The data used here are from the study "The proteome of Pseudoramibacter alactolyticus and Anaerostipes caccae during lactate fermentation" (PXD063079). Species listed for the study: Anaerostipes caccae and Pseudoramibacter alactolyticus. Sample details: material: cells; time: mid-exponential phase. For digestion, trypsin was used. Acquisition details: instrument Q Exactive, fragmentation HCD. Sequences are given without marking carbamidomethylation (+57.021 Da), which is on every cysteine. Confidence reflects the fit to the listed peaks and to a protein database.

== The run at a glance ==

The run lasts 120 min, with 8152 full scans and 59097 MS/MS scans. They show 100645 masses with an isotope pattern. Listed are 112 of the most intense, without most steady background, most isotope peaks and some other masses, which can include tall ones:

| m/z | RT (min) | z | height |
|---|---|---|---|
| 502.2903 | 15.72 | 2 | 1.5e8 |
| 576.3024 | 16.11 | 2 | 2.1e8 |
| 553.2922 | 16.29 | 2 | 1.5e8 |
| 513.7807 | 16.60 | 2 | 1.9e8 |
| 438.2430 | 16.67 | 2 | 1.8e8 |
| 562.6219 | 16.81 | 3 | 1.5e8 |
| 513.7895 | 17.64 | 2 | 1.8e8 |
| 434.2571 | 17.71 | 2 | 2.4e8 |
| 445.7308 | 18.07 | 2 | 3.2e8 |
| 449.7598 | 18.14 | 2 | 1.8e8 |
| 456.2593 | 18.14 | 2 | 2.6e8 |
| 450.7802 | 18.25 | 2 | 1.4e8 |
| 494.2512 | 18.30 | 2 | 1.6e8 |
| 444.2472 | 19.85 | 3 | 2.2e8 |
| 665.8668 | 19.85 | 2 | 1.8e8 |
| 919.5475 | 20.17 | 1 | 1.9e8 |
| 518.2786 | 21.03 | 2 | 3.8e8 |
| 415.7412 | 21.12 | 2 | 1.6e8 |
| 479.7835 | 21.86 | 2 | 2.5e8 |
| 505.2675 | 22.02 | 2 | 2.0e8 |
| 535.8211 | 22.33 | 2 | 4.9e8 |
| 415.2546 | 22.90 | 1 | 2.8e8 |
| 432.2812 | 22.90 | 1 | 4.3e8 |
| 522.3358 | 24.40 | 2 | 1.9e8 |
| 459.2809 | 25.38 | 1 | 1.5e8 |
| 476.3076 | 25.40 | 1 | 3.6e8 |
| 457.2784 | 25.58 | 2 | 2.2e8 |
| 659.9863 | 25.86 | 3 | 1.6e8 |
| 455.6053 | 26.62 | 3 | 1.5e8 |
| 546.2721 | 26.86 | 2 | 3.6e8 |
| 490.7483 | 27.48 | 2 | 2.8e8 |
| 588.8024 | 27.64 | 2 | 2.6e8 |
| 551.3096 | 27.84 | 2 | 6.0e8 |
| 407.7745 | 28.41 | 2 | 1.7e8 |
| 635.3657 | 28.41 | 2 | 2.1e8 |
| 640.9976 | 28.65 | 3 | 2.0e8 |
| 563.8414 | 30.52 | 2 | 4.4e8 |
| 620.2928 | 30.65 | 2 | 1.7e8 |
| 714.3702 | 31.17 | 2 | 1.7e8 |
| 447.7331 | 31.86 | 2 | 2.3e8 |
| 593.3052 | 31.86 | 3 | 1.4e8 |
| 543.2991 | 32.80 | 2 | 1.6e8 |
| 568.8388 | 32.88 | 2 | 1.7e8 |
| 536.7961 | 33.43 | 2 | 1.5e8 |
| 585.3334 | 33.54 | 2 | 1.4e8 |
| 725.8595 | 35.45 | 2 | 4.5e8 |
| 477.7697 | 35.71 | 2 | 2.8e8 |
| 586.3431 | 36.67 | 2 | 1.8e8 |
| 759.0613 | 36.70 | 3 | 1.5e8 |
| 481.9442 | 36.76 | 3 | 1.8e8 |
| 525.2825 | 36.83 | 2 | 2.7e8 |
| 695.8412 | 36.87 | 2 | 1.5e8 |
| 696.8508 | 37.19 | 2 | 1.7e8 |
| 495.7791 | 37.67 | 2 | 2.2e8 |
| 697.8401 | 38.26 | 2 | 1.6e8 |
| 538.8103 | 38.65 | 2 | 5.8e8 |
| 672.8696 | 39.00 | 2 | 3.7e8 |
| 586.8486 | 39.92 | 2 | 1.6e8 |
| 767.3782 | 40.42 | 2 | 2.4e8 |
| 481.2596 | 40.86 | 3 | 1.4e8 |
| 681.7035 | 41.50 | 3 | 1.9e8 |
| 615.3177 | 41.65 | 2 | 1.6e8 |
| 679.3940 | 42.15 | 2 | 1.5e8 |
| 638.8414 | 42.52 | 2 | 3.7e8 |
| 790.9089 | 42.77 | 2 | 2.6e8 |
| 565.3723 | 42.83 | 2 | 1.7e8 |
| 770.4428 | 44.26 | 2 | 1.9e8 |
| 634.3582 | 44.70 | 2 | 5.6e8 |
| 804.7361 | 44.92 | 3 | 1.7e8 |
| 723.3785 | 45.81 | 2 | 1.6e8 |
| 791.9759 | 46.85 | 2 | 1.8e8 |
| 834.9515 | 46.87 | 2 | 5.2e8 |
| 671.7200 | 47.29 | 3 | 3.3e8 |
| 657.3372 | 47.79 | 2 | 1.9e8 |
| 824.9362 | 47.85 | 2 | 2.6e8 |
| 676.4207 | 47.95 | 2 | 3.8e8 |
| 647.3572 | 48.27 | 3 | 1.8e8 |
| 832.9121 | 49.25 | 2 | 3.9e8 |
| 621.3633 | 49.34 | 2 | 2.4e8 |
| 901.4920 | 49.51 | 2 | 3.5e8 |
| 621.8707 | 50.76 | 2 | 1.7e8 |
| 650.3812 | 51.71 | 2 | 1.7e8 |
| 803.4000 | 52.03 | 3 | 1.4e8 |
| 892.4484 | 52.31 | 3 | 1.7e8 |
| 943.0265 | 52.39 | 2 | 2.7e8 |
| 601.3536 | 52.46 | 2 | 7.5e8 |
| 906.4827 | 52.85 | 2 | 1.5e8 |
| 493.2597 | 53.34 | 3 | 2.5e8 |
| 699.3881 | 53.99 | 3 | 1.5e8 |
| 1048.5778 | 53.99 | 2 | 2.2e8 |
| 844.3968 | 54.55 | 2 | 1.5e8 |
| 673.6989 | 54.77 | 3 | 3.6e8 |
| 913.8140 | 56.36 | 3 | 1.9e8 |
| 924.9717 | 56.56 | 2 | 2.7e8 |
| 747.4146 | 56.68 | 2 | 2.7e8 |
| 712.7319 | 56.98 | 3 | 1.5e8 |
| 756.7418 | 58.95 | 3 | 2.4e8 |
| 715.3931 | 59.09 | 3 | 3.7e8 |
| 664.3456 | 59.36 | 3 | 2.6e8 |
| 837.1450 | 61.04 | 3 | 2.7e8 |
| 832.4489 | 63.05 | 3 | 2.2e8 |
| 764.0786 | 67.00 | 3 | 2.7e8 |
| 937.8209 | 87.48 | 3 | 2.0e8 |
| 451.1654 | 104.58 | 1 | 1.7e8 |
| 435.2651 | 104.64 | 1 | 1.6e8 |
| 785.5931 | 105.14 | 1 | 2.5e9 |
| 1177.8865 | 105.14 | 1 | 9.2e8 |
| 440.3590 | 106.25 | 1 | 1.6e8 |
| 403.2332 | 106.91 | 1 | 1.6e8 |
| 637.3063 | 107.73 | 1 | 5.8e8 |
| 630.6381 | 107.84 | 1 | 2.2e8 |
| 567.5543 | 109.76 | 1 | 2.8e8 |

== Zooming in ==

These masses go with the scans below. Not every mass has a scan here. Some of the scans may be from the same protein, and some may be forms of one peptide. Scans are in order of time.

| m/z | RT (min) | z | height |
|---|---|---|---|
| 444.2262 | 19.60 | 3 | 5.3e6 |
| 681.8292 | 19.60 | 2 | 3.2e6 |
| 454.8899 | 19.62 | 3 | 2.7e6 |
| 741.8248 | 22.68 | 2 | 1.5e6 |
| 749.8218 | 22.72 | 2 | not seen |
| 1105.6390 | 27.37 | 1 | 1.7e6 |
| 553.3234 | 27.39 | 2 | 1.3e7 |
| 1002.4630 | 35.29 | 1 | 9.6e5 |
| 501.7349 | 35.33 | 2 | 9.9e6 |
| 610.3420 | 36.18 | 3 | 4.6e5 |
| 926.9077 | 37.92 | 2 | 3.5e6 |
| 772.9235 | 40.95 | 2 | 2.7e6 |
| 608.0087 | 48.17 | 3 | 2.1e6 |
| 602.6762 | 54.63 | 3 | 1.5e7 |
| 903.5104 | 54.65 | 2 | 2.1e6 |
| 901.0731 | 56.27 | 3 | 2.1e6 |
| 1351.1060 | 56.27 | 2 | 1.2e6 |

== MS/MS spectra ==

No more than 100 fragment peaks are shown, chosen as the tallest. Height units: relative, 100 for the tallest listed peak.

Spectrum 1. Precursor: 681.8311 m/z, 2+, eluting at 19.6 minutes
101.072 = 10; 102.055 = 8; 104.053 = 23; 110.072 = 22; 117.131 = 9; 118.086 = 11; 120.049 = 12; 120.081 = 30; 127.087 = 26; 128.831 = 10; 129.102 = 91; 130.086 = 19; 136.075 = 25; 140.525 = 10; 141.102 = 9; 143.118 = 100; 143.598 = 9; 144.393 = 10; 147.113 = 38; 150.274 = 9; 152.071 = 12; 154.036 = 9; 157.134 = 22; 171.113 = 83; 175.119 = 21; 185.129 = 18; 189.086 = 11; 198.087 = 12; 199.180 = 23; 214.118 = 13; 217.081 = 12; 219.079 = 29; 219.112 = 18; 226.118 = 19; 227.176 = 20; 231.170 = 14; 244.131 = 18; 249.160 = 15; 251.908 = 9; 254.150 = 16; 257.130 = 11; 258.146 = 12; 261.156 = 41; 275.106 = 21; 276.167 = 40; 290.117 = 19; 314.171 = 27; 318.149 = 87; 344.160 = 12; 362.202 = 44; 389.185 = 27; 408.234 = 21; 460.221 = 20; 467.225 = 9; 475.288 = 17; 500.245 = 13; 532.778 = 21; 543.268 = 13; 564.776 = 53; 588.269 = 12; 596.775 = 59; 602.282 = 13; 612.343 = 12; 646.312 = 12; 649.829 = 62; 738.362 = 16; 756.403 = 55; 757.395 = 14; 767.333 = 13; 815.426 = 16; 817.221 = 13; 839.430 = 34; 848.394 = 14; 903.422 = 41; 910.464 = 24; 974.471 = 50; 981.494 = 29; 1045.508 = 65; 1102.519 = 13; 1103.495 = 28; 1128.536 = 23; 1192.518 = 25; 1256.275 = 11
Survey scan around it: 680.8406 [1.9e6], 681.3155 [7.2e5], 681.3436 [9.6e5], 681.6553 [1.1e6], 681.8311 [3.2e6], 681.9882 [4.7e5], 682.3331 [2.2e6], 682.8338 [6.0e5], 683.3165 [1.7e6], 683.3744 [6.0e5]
Identified fragments: 147.113 [y1], 261.156 [y2], 362.202 [y3], 475.288 [y4], 612.343 [y5], 756.403 [y7], 903.422 [y8], 974.471 [y9], 1045.508 [y10], 596.775 [y11^2], 646.312 [y12^2], 171.113 [b2], 318.149 [b3], 389.185 [b4], 460.221 [b5], 129.102 [y1-H2O], 130.086 [y1-NH3], 244.131 [y2-NH3], 564.776 [y11-CH4SO^2], 588.269 [y11-NH3^2], 254.150 [b3-CH4SO], 143.118 [a2], 649.829 [prec-CH4SO^2], 219.079 [int M[+15.9949]A], 290.117 [int M[+15.9949]AA], 104.053 [imm M], 110.072 [imm H]
Leading candidate: AVM[+15.9949]AAM[+15.9949]GSHLTNK - secure, 99%

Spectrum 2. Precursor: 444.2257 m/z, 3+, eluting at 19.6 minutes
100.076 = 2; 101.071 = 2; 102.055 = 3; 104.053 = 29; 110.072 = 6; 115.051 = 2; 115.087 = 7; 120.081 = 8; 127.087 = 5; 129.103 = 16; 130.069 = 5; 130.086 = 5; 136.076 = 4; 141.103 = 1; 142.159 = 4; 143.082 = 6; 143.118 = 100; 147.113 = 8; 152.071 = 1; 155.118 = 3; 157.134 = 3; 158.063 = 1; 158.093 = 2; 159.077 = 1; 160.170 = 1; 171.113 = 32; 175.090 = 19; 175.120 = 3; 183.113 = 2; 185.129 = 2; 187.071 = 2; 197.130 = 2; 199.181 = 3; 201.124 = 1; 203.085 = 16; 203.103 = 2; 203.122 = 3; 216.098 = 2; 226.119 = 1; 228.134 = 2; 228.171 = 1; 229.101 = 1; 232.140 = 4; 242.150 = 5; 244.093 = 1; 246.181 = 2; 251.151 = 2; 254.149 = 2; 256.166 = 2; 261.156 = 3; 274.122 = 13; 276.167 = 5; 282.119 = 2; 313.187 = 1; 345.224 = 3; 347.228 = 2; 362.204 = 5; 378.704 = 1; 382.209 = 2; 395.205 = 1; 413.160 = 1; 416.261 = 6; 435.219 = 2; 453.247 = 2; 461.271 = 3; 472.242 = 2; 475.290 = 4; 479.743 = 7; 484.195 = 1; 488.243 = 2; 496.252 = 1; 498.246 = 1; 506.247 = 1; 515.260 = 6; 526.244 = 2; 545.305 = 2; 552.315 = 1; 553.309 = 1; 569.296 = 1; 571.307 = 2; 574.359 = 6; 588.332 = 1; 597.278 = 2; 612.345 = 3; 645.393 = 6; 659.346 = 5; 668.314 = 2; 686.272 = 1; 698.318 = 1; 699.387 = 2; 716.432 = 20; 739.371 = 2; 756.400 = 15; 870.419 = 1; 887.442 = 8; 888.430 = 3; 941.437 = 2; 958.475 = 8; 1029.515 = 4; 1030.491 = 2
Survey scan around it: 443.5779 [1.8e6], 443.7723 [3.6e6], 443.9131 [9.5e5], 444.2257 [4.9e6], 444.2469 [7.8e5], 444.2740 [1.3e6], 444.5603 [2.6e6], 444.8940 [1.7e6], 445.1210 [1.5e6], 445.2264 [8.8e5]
Relative to scan 1, the neutral mass is about 31.99 Da lighter. Shared peaks include scan 1's b2, y1, y2, y3, y4, y5 and y7.
Identified fragments: 147.113 [y1], 261.156 [y2], 362.204 [y3], 475.290 [y4], 612.345 [y5], 756.400 [y7], 378.704 [y7^2], 887.442 [y8], 958.475 [y9], 479.743 [y9^2], 1029.515 [y10], 515.260 [y10^2], 171.113 [b2], 129.103 [y1-H2O], 130.086 [y1-NH3], 739.371 [y7-NH3], 870.419 [y8-NH3], 435.219 [y8-H2O^2], 143.118 [a2], 115.087 [int AA-CO], 143.082 [int AA], 175.090 [int MA-CO], 203.085 [int MA], 216.098 [int TN], 251.151 [int HL], 274.122 [int MAA], 282.119 [int GSH], 395.205 [int GSHL], 413.160 [int MGSH], 104.053 [imm M], 110.072 [imm H]
Leading candidate: AVMAAMGSHLTNK - secure, 99%

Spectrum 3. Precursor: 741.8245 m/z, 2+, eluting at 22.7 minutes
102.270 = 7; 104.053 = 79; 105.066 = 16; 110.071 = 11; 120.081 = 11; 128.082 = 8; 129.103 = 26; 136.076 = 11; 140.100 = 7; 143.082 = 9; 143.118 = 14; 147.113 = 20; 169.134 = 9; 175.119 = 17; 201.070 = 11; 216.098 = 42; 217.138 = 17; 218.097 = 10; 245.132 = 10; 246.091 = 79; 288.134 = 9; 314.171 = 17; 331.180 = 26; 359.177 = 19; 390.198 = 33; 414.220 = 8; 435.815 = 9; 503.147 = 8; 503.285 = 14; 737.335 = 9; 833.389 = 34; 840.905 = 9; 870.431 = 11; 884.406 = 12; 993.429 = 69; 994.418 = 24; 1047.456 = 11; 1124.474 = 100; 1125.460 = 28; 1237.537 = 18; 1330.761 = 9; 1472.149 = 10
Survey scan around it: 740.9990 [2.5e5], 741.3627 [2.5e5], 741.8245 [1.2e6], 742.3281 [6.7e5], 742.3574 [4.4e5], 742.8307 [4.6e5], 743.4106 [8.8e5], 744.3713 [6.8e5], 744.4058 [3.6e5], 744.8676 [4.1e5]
Identified fragments: 147.113 [y1], 390.198 [y3], 503.285 [y4], 833.389 [y7], 993.429 [y8], 1124.474 [y9], 1237.537 [y10], 246.091 [b3], 359.177 [b4], 129.103 [y1-H2O], 218.097 [a3], 331.180 [a4], 217.138 [int MI-CO], 245.132 [int MI], 104.053 [imm M]
Leading candidate: GGMIMCSNEINEK - secure, 99%

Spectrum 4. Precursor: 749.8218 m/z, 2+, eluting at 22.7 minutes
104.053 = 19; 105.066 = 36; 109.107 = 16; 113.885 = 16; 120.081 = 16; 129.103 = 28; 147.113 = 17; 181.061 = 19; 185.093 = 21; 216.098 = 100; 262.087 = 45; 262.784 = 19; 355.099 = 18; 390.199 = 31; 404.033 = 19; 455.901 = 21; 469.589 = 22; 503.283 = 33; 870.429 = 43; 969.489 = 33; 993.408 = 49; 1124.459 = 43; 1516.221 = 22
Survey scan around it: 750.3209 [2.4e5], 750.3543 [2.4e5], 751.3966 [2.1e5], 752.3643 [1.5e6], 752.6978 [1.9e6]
Relative to scan 3, the neutral mass is about 15.99 Da heavier. The peaks in common include that scan's y1, y3, y4 and y9. Moved by the same mass: scan 3's b3 to 262.087.
Identified fragments: 147.113 [y1], 390.199 [y3], 503.283 [y4], 1124.459 [y9], 262.087 [b3], 129.103 [y1-H2O], 104.053 [imm M]
Leading candidate: GGM[+15.9949]IMCSNEINEK - probable, 90%

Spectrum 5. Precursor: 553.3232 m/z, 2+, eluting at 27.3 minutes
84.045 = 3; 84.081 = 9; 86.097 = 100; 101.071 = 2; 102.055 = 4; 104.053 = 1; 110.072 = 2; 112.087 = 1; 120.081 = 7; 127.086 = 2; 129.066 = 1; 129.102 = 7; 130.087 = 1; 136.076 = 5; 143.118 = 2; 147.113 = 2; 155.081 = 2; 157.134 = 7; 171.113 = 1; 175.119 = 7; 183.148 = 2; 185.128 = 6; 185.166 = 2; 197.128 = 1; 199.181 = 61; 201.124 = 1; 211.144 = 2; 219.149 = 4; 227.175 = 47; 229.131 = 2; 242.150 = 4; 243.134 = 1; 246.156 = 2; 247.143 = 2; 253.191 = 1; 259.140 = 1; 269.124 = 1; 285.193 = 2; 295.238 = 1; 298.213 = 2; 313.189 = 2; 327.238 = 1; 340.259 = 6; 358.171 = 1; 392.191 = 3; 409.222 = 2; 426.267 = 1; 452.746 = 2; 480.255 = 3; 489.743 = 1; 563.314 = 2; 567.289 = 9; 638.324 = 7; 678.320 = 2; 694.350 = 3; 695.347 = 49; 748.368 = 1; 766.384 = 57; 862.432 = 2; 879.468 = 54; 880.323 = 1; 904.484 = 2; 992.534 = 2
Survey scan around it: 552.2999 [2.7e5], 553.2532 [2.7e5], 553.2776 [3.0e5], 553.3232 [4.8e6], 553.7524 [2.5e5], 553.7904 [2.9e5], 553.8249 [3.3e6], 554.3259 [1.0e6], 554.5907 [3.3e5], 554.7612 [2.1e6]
Identified fragments: 175.119 [y1], 246.156 [y2], 409.222 [y3], 480.255 [y4], 567.289 [y5], 638.324 [y6], 695.347 [y7], 766.384 [y8], 879.468 [y9], 227.175 [b2], 340.259 [b3], 229.131 [y2-NH3], 392.191 [y3-NH3], 678.320 [y7-NH3], 748.368 [y8-H2O], 199.181 [a2], 101.071 [int AG-CO], 129.066 [int AG], 157.134 [int IA-CO], 185.128 [int IA], 242.150 [int IAG], 298.213 [int IIA], 313.189 [int IAGA], 86.097 [imm L/I], 112.087 [imm R-NH3], 136.076 [imm Y]
Leading candidate: LIIAGASAYAR - secure, 99%

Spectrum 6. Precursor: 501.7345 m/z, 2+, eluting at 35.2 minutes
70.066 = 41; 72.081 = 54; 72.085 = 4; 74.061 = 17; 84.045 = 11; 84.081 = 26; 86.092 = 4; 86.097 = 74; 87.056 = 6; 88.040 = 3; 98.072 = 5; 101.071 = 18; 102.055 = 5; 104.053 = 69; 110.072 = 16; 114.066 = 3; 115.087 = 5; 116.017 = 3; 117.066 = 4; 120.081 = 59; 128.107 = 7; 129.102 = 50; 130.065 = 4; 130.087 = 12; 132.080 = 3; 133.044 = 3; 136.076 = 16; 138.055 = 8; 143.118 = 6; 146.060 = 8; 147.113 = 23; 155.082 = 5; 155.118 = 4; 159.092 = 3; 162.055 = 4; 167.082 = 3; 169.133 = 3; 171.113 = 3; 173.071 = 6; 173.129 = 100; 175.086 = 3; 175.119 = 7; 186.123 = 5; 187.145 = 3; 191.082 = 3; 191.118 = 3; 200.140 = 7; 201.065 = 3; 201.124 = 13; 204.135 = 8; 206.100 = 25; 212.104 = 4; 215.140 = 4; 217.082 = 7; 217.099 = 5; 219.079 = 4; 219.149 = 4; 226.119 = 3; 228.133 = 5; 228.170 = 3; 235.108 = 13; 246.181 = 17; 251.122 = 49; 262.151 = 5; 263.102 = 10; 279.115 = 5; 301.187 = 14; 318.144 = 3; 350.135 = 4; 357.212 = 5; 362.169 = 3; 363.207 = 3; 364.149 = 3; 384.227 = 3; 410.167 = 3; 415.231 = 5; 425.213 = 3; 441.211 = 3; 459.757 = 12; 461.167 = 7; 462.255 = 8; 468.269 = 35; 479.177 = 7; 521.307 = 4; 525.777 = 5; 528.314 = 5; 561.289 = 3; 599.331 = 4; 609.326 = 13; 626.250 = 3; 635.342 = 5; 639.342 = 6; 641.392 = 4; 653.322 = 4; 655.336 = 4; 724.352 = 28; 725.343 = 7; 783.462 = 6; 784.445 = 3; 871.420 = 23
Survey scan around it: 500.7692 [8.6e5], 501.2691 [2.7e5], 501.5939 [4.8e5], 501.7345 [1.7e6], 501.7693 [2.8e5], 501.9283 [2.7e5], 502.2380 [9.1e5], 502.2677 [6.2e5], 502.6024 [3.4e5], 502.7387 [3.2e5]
Identified fragments: 147.113 [y1], 246.181 [y2], 462.255 [y4], 609.326 [y5], 724.352 [y6], 871.420 [y7], 279.115 [b2], 129.102 [y1-H2O], 130.087 [y1-NH3], 228.170 [y2-H2O], 357.212 [y3-H2O], 251.122 [a2], 350.135 [int DFS], 364.149 [int FSE], 410.167 [int FDF], 479.177 [int DFSE], 72.081 [imm V], 84.045 [imm E-H2O], 84.081 [imm K-NH3], 88.040 [imm D], 102.055 [imm E], 104.053 [imm M], 120.081 [imm F]
Leading candidate: MFDFSEVK - secure, 99%

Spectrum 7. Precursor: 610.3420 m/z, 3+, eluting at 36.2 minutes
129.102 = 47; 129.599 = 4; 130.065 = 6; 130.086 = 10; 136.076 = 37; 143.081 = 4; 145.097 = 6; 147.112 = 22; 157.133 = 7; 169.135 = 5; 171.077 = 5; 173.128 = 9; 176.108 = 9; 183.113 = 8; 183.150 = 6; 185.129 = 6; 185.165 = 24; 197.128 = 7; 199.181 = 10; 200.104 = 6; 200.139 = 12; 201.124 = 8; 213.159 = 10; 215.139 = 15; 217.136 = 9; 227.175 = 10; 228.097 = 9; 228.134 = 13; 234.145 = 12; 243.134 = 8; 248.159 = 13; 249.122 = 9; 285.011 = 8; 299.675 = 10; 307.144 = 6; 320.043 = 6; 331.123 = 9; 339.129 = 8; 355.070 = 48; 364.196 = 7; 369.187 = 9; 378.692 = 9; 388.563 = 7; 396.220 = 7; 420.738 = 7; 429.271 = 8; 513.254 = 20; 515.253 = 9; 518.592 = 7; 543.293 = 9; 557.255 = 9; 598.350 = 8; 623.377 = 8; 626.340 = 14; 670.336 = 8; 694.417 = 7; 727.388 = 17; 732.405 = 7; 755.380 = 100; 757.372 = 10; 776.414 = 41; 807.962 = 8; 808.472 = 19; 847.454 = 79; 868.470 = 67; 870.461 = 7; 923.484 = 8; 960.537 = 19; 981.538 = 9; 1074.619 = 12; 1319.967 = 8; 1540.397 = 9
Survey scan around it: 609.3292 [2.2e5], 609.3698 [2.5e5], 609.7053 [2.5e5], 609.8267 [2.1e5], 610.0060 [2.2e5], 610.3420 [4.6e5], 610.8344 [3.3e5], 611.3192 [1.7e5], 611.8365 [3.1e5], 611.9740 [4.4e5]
Identified fragments: 147.112 [y1], 234.145 [y2], 776.414 [y7], 847.454 [y8], 960.537 [y9], 513.254 [b4], 626.340 [b5], 755.380 [b6], 868.470 [b7], 981.538 [b8], 129.102 [y1-H2O], 130.086 [y1-NH3], 429.271 [y4-NH3], 215.139 [y4-NH3^2], 369.187 [b6-H2O^2], 727.388 [a6], 157.133 [int IA-CO], 185.129 [int IA], 185.165 [int LV-CO], 199.181 [int LI-CO], 200.139 [int NL-CO], 213.159 [int LV], 227.175 [int LI], 228.134 [int NL], 243.134 [int LE], 331.123 [int SEN]
Leading candidate: QRNNLELIASENLVSK as its M+1 isotope - secure, 99%

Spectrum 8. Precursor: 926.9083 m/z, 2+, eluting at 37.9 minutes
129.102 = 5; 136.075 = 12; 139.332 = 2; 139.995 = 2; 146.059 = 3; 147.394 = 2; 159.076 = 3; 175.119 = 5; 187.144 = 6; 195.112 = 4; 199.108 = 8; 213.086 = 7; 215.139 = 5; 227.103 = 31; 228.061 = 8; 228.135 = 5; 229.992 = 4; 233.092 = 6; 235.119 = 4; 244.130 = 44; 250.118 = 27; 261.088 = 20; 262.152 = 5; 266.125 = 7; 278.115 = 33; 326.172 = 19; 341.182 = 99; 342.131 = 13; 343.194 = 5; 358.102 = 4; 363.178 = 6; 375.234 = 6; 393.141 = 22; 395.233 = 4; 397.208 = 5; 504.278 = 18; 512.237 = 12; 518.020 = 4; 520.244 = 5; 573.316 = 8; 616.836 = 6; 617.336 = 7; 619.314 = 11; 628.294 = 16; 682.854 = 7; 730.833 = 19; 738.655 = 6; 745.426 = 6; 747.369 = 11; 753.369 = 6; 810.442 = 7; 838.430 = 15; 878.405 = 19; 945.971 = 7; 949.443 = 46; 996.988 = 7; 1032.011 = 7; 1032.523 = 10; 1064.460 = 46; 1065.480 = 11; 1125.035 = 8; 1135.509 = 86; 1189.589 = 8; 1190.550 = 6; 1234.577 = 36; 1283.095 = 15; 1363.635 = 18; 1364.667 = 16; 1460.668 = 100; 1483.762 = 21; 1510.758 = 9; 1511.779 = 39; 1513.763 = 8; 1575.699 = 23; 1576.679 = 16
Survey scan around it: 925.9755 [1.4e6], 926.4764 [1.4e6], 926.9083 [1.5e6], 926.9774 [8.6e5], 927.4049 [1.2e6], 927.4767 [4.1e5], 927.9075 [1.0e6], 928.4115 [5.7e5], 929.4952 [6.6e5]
Identified fragments: 175.119 [y1], 262.152 [y2], 375.234 [y3], 504.278 [y4], 619.314 [y5], 747.369 [y6], 878.405 [y7], 949.443 [y8], 1064.460 [y9], 1135.509 [y10], 1234.577 [y11], 1363.635 [y12], 1460.668 [y13], 730.833 [y13^2], 1575.699 [y14], 278.115 [b2], 393.141 [b3], 261.088 [b2-NH3], 250.118 [a2], 199.108 [int PE-CO], 213.086 [int DP], 227.103 [int PE], 326.172 [int PEV], 342.131 [int DPE], 397.208 [int PEVA], 512.237 [int PEVAD], 136.075 [imm Y]
Leading candidate: NYDPEVADAMQDELSR - secure, 99%

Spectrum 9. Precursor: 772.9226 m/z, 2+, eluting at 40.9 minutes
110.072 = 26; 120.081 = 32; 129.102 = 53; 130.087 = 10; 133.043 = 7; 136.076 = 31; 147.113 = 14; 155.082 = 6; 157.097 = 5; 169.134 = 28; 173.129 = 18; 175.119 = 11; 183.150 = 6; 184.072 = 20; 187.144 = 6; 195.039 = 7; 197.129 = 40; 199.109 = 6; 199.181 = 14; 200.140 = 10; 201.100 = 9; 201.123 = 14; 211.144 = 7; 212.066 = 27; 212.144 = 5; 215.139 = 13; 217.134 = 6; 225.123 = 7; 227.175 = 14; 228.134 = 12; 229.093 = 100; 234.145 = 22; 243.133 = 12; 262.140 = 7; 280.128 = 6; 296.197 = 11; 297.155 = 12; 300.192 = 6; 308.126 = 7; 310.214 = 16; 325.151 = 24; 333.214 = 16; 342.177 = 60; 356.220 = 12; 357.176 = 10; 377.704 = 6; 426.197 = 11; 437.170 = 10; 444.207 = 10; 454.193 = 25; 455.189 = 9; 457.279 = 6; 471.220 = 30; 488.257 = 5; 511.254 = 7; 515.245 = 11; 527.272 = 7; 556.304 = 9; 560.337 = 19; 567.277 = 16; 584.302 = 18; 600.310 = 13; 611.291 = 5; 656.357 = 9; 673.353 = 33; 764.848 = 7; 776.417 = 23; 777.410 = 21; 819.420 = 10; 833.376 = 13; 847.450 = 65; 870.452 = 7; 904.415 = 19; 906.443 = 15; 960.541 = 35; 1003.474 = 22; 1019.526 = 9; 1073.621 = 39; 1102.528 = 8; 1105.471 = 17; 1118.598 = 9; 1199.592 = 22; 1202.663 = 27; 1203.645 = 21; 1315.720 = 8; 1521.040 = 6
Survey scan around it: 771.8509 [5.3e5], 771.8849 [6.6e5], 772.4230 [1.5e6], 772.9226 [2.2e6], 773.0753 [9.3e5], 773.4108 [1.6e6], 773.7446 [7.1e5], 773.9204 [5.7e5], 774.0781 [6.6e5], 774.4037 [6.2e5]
Identified fragments: 147.113 [y1], 234.145 [y2], 333.214 [y3], 560.337 [y5], 776.417 [y7], 847.450 [y8], 960.541 [y9], 1073.621 [y10], 1202.663 [y11], 229.093 [b2], 342.177 [b3], 471.220 [b4], 584.302 [b5], 129.102 [y1-H2O], 130.087 [y1-NH3], 212.066 [b2-NH3], 325.151 [b3-NH3], 454.193 [b4-NH3], 567.277 [b5-NH3], 201.100 [a2], 199.181 [int LI-CO], 200.140 [int NL-CO], 215.139 [int LE-CO], 225.123 [int LE-H2O], 227.175 [int LI], 228.134 [int NL], 243.133 [int LE], 300.192 [int LVS], 356.220 [int LEL], 357.176 [int NLE], 444.207 [int SENL]
Leading candidate: NNLELIASENLVSK as its M+1 isotope - secure, 99%

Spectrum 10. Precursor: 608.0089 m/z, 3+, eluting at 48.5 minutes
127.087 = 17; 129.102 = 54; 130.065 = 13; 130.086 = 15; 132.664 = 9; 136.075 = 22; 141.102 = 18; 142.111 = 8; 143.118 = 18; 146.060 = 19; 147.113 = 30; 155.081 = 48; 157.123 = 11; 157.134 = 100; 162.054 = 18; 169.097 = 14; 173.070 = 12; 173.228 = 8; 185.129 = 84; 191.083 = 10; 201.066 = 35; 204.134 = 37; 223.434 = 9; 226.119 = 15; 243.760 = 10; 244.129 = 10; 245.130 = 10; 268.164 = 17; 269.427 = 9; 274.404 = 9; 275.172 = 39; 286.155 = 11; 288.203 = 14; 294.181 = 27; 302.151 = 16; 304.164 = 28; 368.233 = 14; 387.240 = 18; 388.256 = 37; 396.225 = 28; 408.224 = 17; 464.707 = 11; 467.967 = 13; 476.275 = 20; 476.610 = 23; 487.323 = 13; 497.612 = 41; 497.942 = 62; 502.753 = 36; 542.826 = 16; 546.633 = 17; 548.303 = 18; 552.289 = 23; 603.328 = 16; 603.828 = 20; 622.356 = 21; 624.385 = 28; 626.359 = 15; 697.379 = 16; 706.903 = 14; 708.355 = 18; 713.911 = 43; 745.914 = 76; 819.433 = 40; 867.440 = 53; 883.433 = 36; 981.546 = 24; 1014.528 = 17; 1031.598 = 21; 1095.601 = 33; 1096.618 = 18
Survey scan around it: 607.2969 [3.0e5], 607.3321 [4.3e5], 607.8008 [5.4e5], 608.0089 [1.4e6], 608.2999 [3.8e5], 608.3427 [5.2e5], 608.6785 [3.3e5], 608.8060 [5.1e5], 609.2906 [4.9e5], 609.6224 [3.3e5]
Identified fragments: 147.113 [y1], 204.134 [y2], 275.172 [y3], 388.256 [y4], 487.323 [y5], 624.385 [y6], 981.546 [y9], 1095.601 [y11], 548.303 [y11^2], 697.379 [y14^2], 745.914 [y15^2], 497.612 [y15^3], 819.433 [y16^2], 546.633 [y16^3], 185.129 [b2], 129.102 [y1-H2O], 130.086 [y1-NH3], 1031.598 [y11-CH4SO], 603.828 [y12-NH3^2], 713.911 [y15-CH4SO^2], 157.134 [a2], 268.164 [int PGI], 302.151 [int FPG], 396.225 [int PGIQ], 497.942 [y15^3 isotope]
Leading candidate: AIFPGIQGGPLM[+15.9949]HVIAGK - secure, 99%

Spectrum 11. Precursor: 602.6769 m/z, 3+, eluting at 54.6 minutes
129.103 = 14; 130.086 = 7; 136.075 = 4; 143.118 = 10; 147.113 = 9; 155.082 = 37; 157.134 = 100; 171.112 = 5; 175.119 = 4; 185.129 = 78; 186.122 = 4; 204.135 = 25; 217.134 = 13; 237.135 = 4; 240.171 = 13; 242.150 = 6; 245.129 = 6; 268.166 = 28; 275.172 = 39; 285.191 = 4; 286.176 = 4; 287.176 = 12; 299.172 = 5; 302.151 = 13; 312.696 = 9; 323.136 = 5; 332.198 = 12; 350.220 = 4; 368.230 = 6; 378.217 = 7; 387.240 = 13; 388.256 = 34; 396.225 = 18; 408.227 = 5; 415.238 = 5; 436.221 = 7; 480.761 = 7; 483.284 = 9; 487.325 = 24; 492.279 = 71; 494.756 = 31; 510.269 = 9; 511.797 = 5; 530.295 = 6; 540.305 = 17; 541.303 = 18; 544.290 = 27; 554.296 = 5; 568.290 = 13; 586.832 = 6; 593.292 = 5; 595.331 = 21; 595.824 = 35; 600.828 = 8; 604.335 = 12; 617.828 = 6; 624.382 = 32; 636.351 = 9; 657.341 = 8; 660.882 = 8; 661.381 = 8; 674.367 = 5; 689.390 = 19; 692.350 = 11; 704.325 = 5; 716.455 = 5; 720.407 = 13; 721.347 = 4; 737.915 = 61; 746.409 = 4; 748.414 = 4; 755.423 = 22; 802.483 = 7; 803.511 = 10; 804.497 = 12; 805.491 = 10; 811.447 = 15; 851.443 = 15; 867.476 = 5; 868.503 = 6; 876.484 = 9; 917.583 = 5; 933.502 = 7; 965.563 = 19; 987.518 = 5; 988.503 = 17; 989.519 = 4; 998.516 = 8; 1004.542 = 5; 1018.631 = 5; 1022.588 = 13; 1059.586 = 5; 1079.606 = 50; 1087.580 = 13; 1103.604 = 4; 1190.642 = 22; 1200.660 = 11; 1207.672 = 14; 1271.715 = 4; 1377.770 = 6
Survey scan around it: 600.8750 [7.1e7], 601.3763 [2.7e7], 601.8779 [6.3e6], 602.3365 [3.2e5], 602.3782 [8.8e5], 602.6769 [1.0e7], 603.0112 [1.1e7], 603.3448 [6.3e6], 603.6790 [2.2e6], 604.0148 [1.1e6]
Relative to scan 10, the neutral mass is about 16.00 Da lighter. The peaks in common include scan 10's b2, y1, y2, y3, y4, y5 and y6. Moved by the same mass, divided by the ion's charge: that scan's y9 to 965.563, y11 to 1079.606, y11^2 to 540.305, y14^2 to 689.390, y15^2 to 737.915.
Identified fragments: 147.113 [y1], 204.135 [y2], 275.172 [y3], 388.256 [y4], 487.325 [y5], 624.382 [y6], 312.696 [y6^2], 755.423 [y7], 378.217 [y7^2], 868.503 [y8], 965.563 [y9], 483.284 [y9^2], 1022.588 [y10], 511.797 [y10^2], 1079.606 [y11], 540.305 [y11^2], 1207.672 [y12], 604.335 [y12^2], 660.882 [y13^2], 1377.770 [y14], 689.390 [y14^2], 737.915 [y15^2], 492.279 [y15^3], 811.447 [y16^2], 541.303 [y16^3], 185.129 [b2], 332.198 [b3], 129.103 [y1-H2O], 130.086 [y1-NH3], 186.122 [y2-H2O], 1190.642 [y12-NH3], 595.824 [y12-NH3^2], 157.134 [a2], 143.118 [int GI-CO], 155.082 [int PG], 171.112 [int GI], 217.134 [int FP-CO], 237.135 [int HV], 242.150 [int IQ], 245.129 [int FP], 268.166 [int PGI], 299.172 [int GIQ], 302.151 [int FPG], 350.220 [int HVI], 396.225 [int PGIQ], 415.238 [int IFPG], 510.269 [int PGIQGG], 661.381 [y13^2 isotope]
Leading candidate: AIFPGIQGGPLMHVIAGK - secure, 99%

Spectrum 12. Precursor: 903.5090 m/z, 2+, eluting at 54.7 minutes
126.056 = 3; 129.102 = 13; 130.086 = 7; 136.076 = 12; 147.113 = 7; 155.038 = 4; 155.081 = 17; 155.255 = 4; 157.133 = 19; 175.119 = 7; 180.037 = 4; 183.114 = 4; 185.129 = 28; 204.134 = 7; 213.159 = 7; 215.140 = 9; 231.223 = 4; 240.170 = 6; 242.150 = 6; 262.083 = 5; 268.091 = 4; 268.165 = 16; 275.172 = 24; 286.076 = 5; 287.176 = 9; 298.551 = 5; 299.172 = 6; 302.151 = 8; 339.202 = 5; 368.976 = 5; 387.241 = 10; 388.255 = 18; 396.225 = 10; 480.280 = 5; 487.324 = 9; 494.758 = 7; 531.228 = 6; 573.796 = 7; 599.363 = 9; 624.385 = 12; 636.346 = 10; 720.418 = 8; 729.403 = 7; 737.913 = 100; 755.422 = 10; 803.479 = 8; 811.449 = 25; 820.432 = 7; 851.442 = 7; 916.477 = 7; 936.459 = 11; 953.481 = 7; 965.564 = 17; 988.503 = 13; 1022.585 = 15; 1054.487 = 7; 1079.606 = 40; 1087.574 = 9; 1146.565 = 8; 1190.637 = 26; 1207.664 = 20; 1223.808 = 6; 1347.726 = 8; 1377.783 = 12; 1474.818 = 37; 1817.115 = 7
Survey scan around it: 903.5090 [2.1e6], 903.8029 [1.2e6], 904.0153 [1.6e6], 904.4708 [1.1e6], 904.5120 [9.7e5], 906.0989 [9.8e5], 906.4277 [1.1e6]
The same neutral mass as scan 11, at another charge and at about the same time. Recurring here: scan 11's y7, y9, y10, y11, y12, y14, y15^2 and y16^2.
Identified fragments: 147.113 [y1], 204.134 [y2], 275.172 [y3], 388.255 [y4], 487.324 [y5], 624.385 [y6], 755.422 [y7], 965.564 [y9], 1022.585 [y10], 1079.606 [y11], 1207.664 [y12], 1377.783 [y14], 1474.818 [y15], 737.913 [y15^2], 811.449 [y16^2], 185.129 [b2], 599.363 [b6], 129.102 [y1-H2O], 130.086 [y1-NH3], 1190.637 [y12-NH3], 729.403 [y15-NH3^2], 157.133 [a2], 155.081 [int PG], 213.159 [int VI], 242.150 [int IQ], 268.165 [int PGI], 299.172 [int GIQ], 302.151 [int FPG], 396.225 [int PGIQ]
Leading candidate: AIFPGIQGGPLMHVIAGK - secure, 99%

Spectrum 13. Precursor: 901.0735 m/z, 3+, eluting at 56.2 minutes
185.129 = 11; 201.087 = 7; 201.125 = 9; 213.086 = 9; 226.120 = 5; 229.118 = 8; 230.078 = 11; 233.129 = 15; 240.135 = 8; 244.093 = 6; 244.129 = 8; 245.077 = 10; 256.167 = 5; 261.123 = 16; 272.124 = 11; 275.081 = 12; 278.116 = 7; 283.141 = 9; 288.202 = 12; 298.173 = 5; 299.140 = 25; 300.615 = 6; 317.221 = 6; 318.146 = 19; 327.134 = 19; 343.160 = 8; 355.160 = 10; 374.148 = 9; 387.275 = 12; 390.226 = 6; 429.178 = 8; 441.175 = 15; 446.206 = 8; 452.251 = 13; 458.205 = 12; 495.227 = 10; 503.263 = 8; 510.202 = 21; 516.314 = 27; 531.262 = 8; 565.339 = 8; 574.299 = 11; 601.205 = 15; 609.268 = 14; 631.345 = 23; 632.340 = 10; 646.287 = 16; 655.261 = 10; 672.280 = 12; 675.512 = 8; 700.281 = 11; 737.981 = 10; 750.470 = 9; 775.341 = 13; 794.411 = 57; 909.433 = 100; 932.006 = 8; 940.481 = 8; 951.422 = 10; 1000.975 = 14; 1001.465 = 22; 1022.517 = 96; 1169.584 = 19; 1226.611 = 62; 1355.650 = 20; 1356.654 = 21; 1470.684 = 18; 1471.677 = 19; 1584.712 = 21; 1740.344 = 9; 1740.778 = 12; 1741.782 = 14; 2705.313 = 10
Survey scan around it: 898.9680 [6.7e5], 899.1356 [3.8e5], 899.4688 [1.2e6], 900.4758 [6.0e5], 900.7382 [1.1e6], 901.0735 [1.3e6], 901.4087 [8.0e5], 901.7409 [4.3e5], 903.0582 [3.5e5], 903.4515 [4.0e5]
Identified fragments: 288.202 [y2], 387.275 [y3], 516.314 [y4], 631.345 [y5], 794.411 [y6], 909.433 [y7], 1022.517 [y8], 1169.584 [y9], 1226.611 [y10], 1355.650 [y11], 1470.684 [y12], 1584.712 [y13], 1740.778 [y15], 1000.975 [y17^2], 327.134 [b2], 441.175 [b3], 601.205 [b4], 700.281 [b5], 446.206 [y7-H2O^2], 299.140 [a2], 672.280 [a5], 201.125 [int LD-CO], 229.118 [int LD], 230.078 [int ND], 233.129 [int PY-CO], 245.077 [int DE], 261.123 [int PY], 275.081 [int NC], 278.116 [int YN], 318.146 [int PYG], 374.148 [int NCV], 646.287 [int PYGVND], 1356.654 [y11 isotope], 1471.677 [y12 isotope], 1741.782 [y15 isotope]
Leading candidate: YYNCVPYGVNDEGFLDYDEVLR as its M+1 isotope - secure, 99%

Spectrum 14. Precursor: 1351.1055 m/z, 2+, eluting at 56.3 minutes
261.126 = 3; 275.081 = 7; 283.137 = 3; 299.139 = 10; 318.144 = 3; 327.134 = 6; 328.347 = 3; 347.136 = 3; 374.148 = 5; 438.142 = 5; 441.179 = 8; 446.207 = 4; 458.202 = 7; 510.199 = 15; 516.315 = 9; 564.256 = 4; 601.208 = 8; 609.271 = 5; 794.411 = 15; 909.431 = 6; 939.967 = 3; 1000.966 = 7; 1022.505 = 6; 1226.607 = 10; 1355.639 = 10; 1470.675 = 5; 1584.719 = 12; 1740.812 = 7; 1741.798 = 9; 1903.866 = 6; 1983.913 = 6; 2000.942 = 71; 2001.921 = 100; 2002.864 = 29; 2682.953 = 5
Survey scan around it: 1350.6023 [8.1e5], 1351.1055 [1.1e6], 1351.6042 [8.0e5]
Identified fragments: 516.315 [y4], 794.411 [y6], 909.431 [y7], 1022.505 [y8], 1226.607 [y10], 1355.639 [y11], 1470.675 [y12], 1584.719 [y13], 1740.812 [y15], 1903.866 [y16], 2000.942 [y17], 1000.966 [y17^2], 327.134 [b2], 441.179 [b3], 601.208 [b4], 1983.913 [y17-NH3], 299.139 [a2], 275.081 [int NC], 318.144 [int PYG], 374.148 [int NCV], 438.142 [int YNC]
Leading candidate: YYNCVPYGVNDEGFLDYDEVLR as its M+1 isotope - secure, 99%

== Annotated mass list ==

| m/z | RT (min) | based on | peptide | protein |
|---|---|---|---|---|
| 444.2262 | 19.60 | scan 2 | AVMAAMGSHLTNK | glyA |
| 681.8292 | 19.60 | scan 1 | AVM[+15.9949]AAM[+15.9949]GSHLTNK | glyA |
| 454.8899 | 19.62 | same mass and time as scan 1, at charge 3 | AVM[+15.9949]AAM[+15.9949]GSHLTNK | glyA |
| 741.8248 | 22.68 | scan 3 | GGMIMCSNEINEK | glyA |
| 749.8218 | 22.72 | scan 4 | GGM[+15.9949]IMCSNEINEK | glyA |
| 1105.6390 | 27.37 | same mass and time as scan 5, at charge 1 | LIIAGASAYAR | glyA |
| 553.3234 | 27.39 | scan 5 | LIIAGASAYAR | glyA |
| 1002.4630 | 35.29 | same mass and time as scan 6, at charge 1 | MFDFSEVK | glyA |
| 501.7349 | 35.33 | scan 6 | MFDFSEVK | glyA |
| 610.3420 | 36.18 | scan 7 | QRNNLELIASENLVSK as its M+1 isotope | glyA |
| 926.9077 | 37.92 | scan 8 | NYDPEVADAMQDELSR | glyA |
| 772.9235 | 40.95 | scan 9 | NNLELIASENLVSK as its M+1 isotope | glyA |
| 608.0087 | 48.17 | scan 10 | AIFPGIQGGPLM[+15.9949]HVIAGK | glyA |
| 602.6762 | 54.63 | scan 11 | AIFPGIQGGPLMHVIAGK | glyA |
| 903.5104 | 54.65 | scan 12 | AIFPGIQGGPLMHVIAGK | glyA |
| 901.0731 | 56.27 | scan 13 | YYNCVPYGVNDEGFLDYDEVLR as its M+1 isotope | glyA |
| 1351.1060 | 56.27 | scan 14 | YYNCVPYGVNDEGFLDYDEVLR as its M+1 isotope | glyA |

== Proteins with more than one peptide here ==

- Scans 1, 2, 3, 4, 5, 6, 7, 8, 9, 10, 11, 12, 13 and 14: 9 peptides of Serine hydroxymethyltransferase (glyA, B0MCR5, Anaerostipes caccae). These scans cover residues 1-53, 138-159, 168-178, 235-247 and 253-270 of its 411 residues.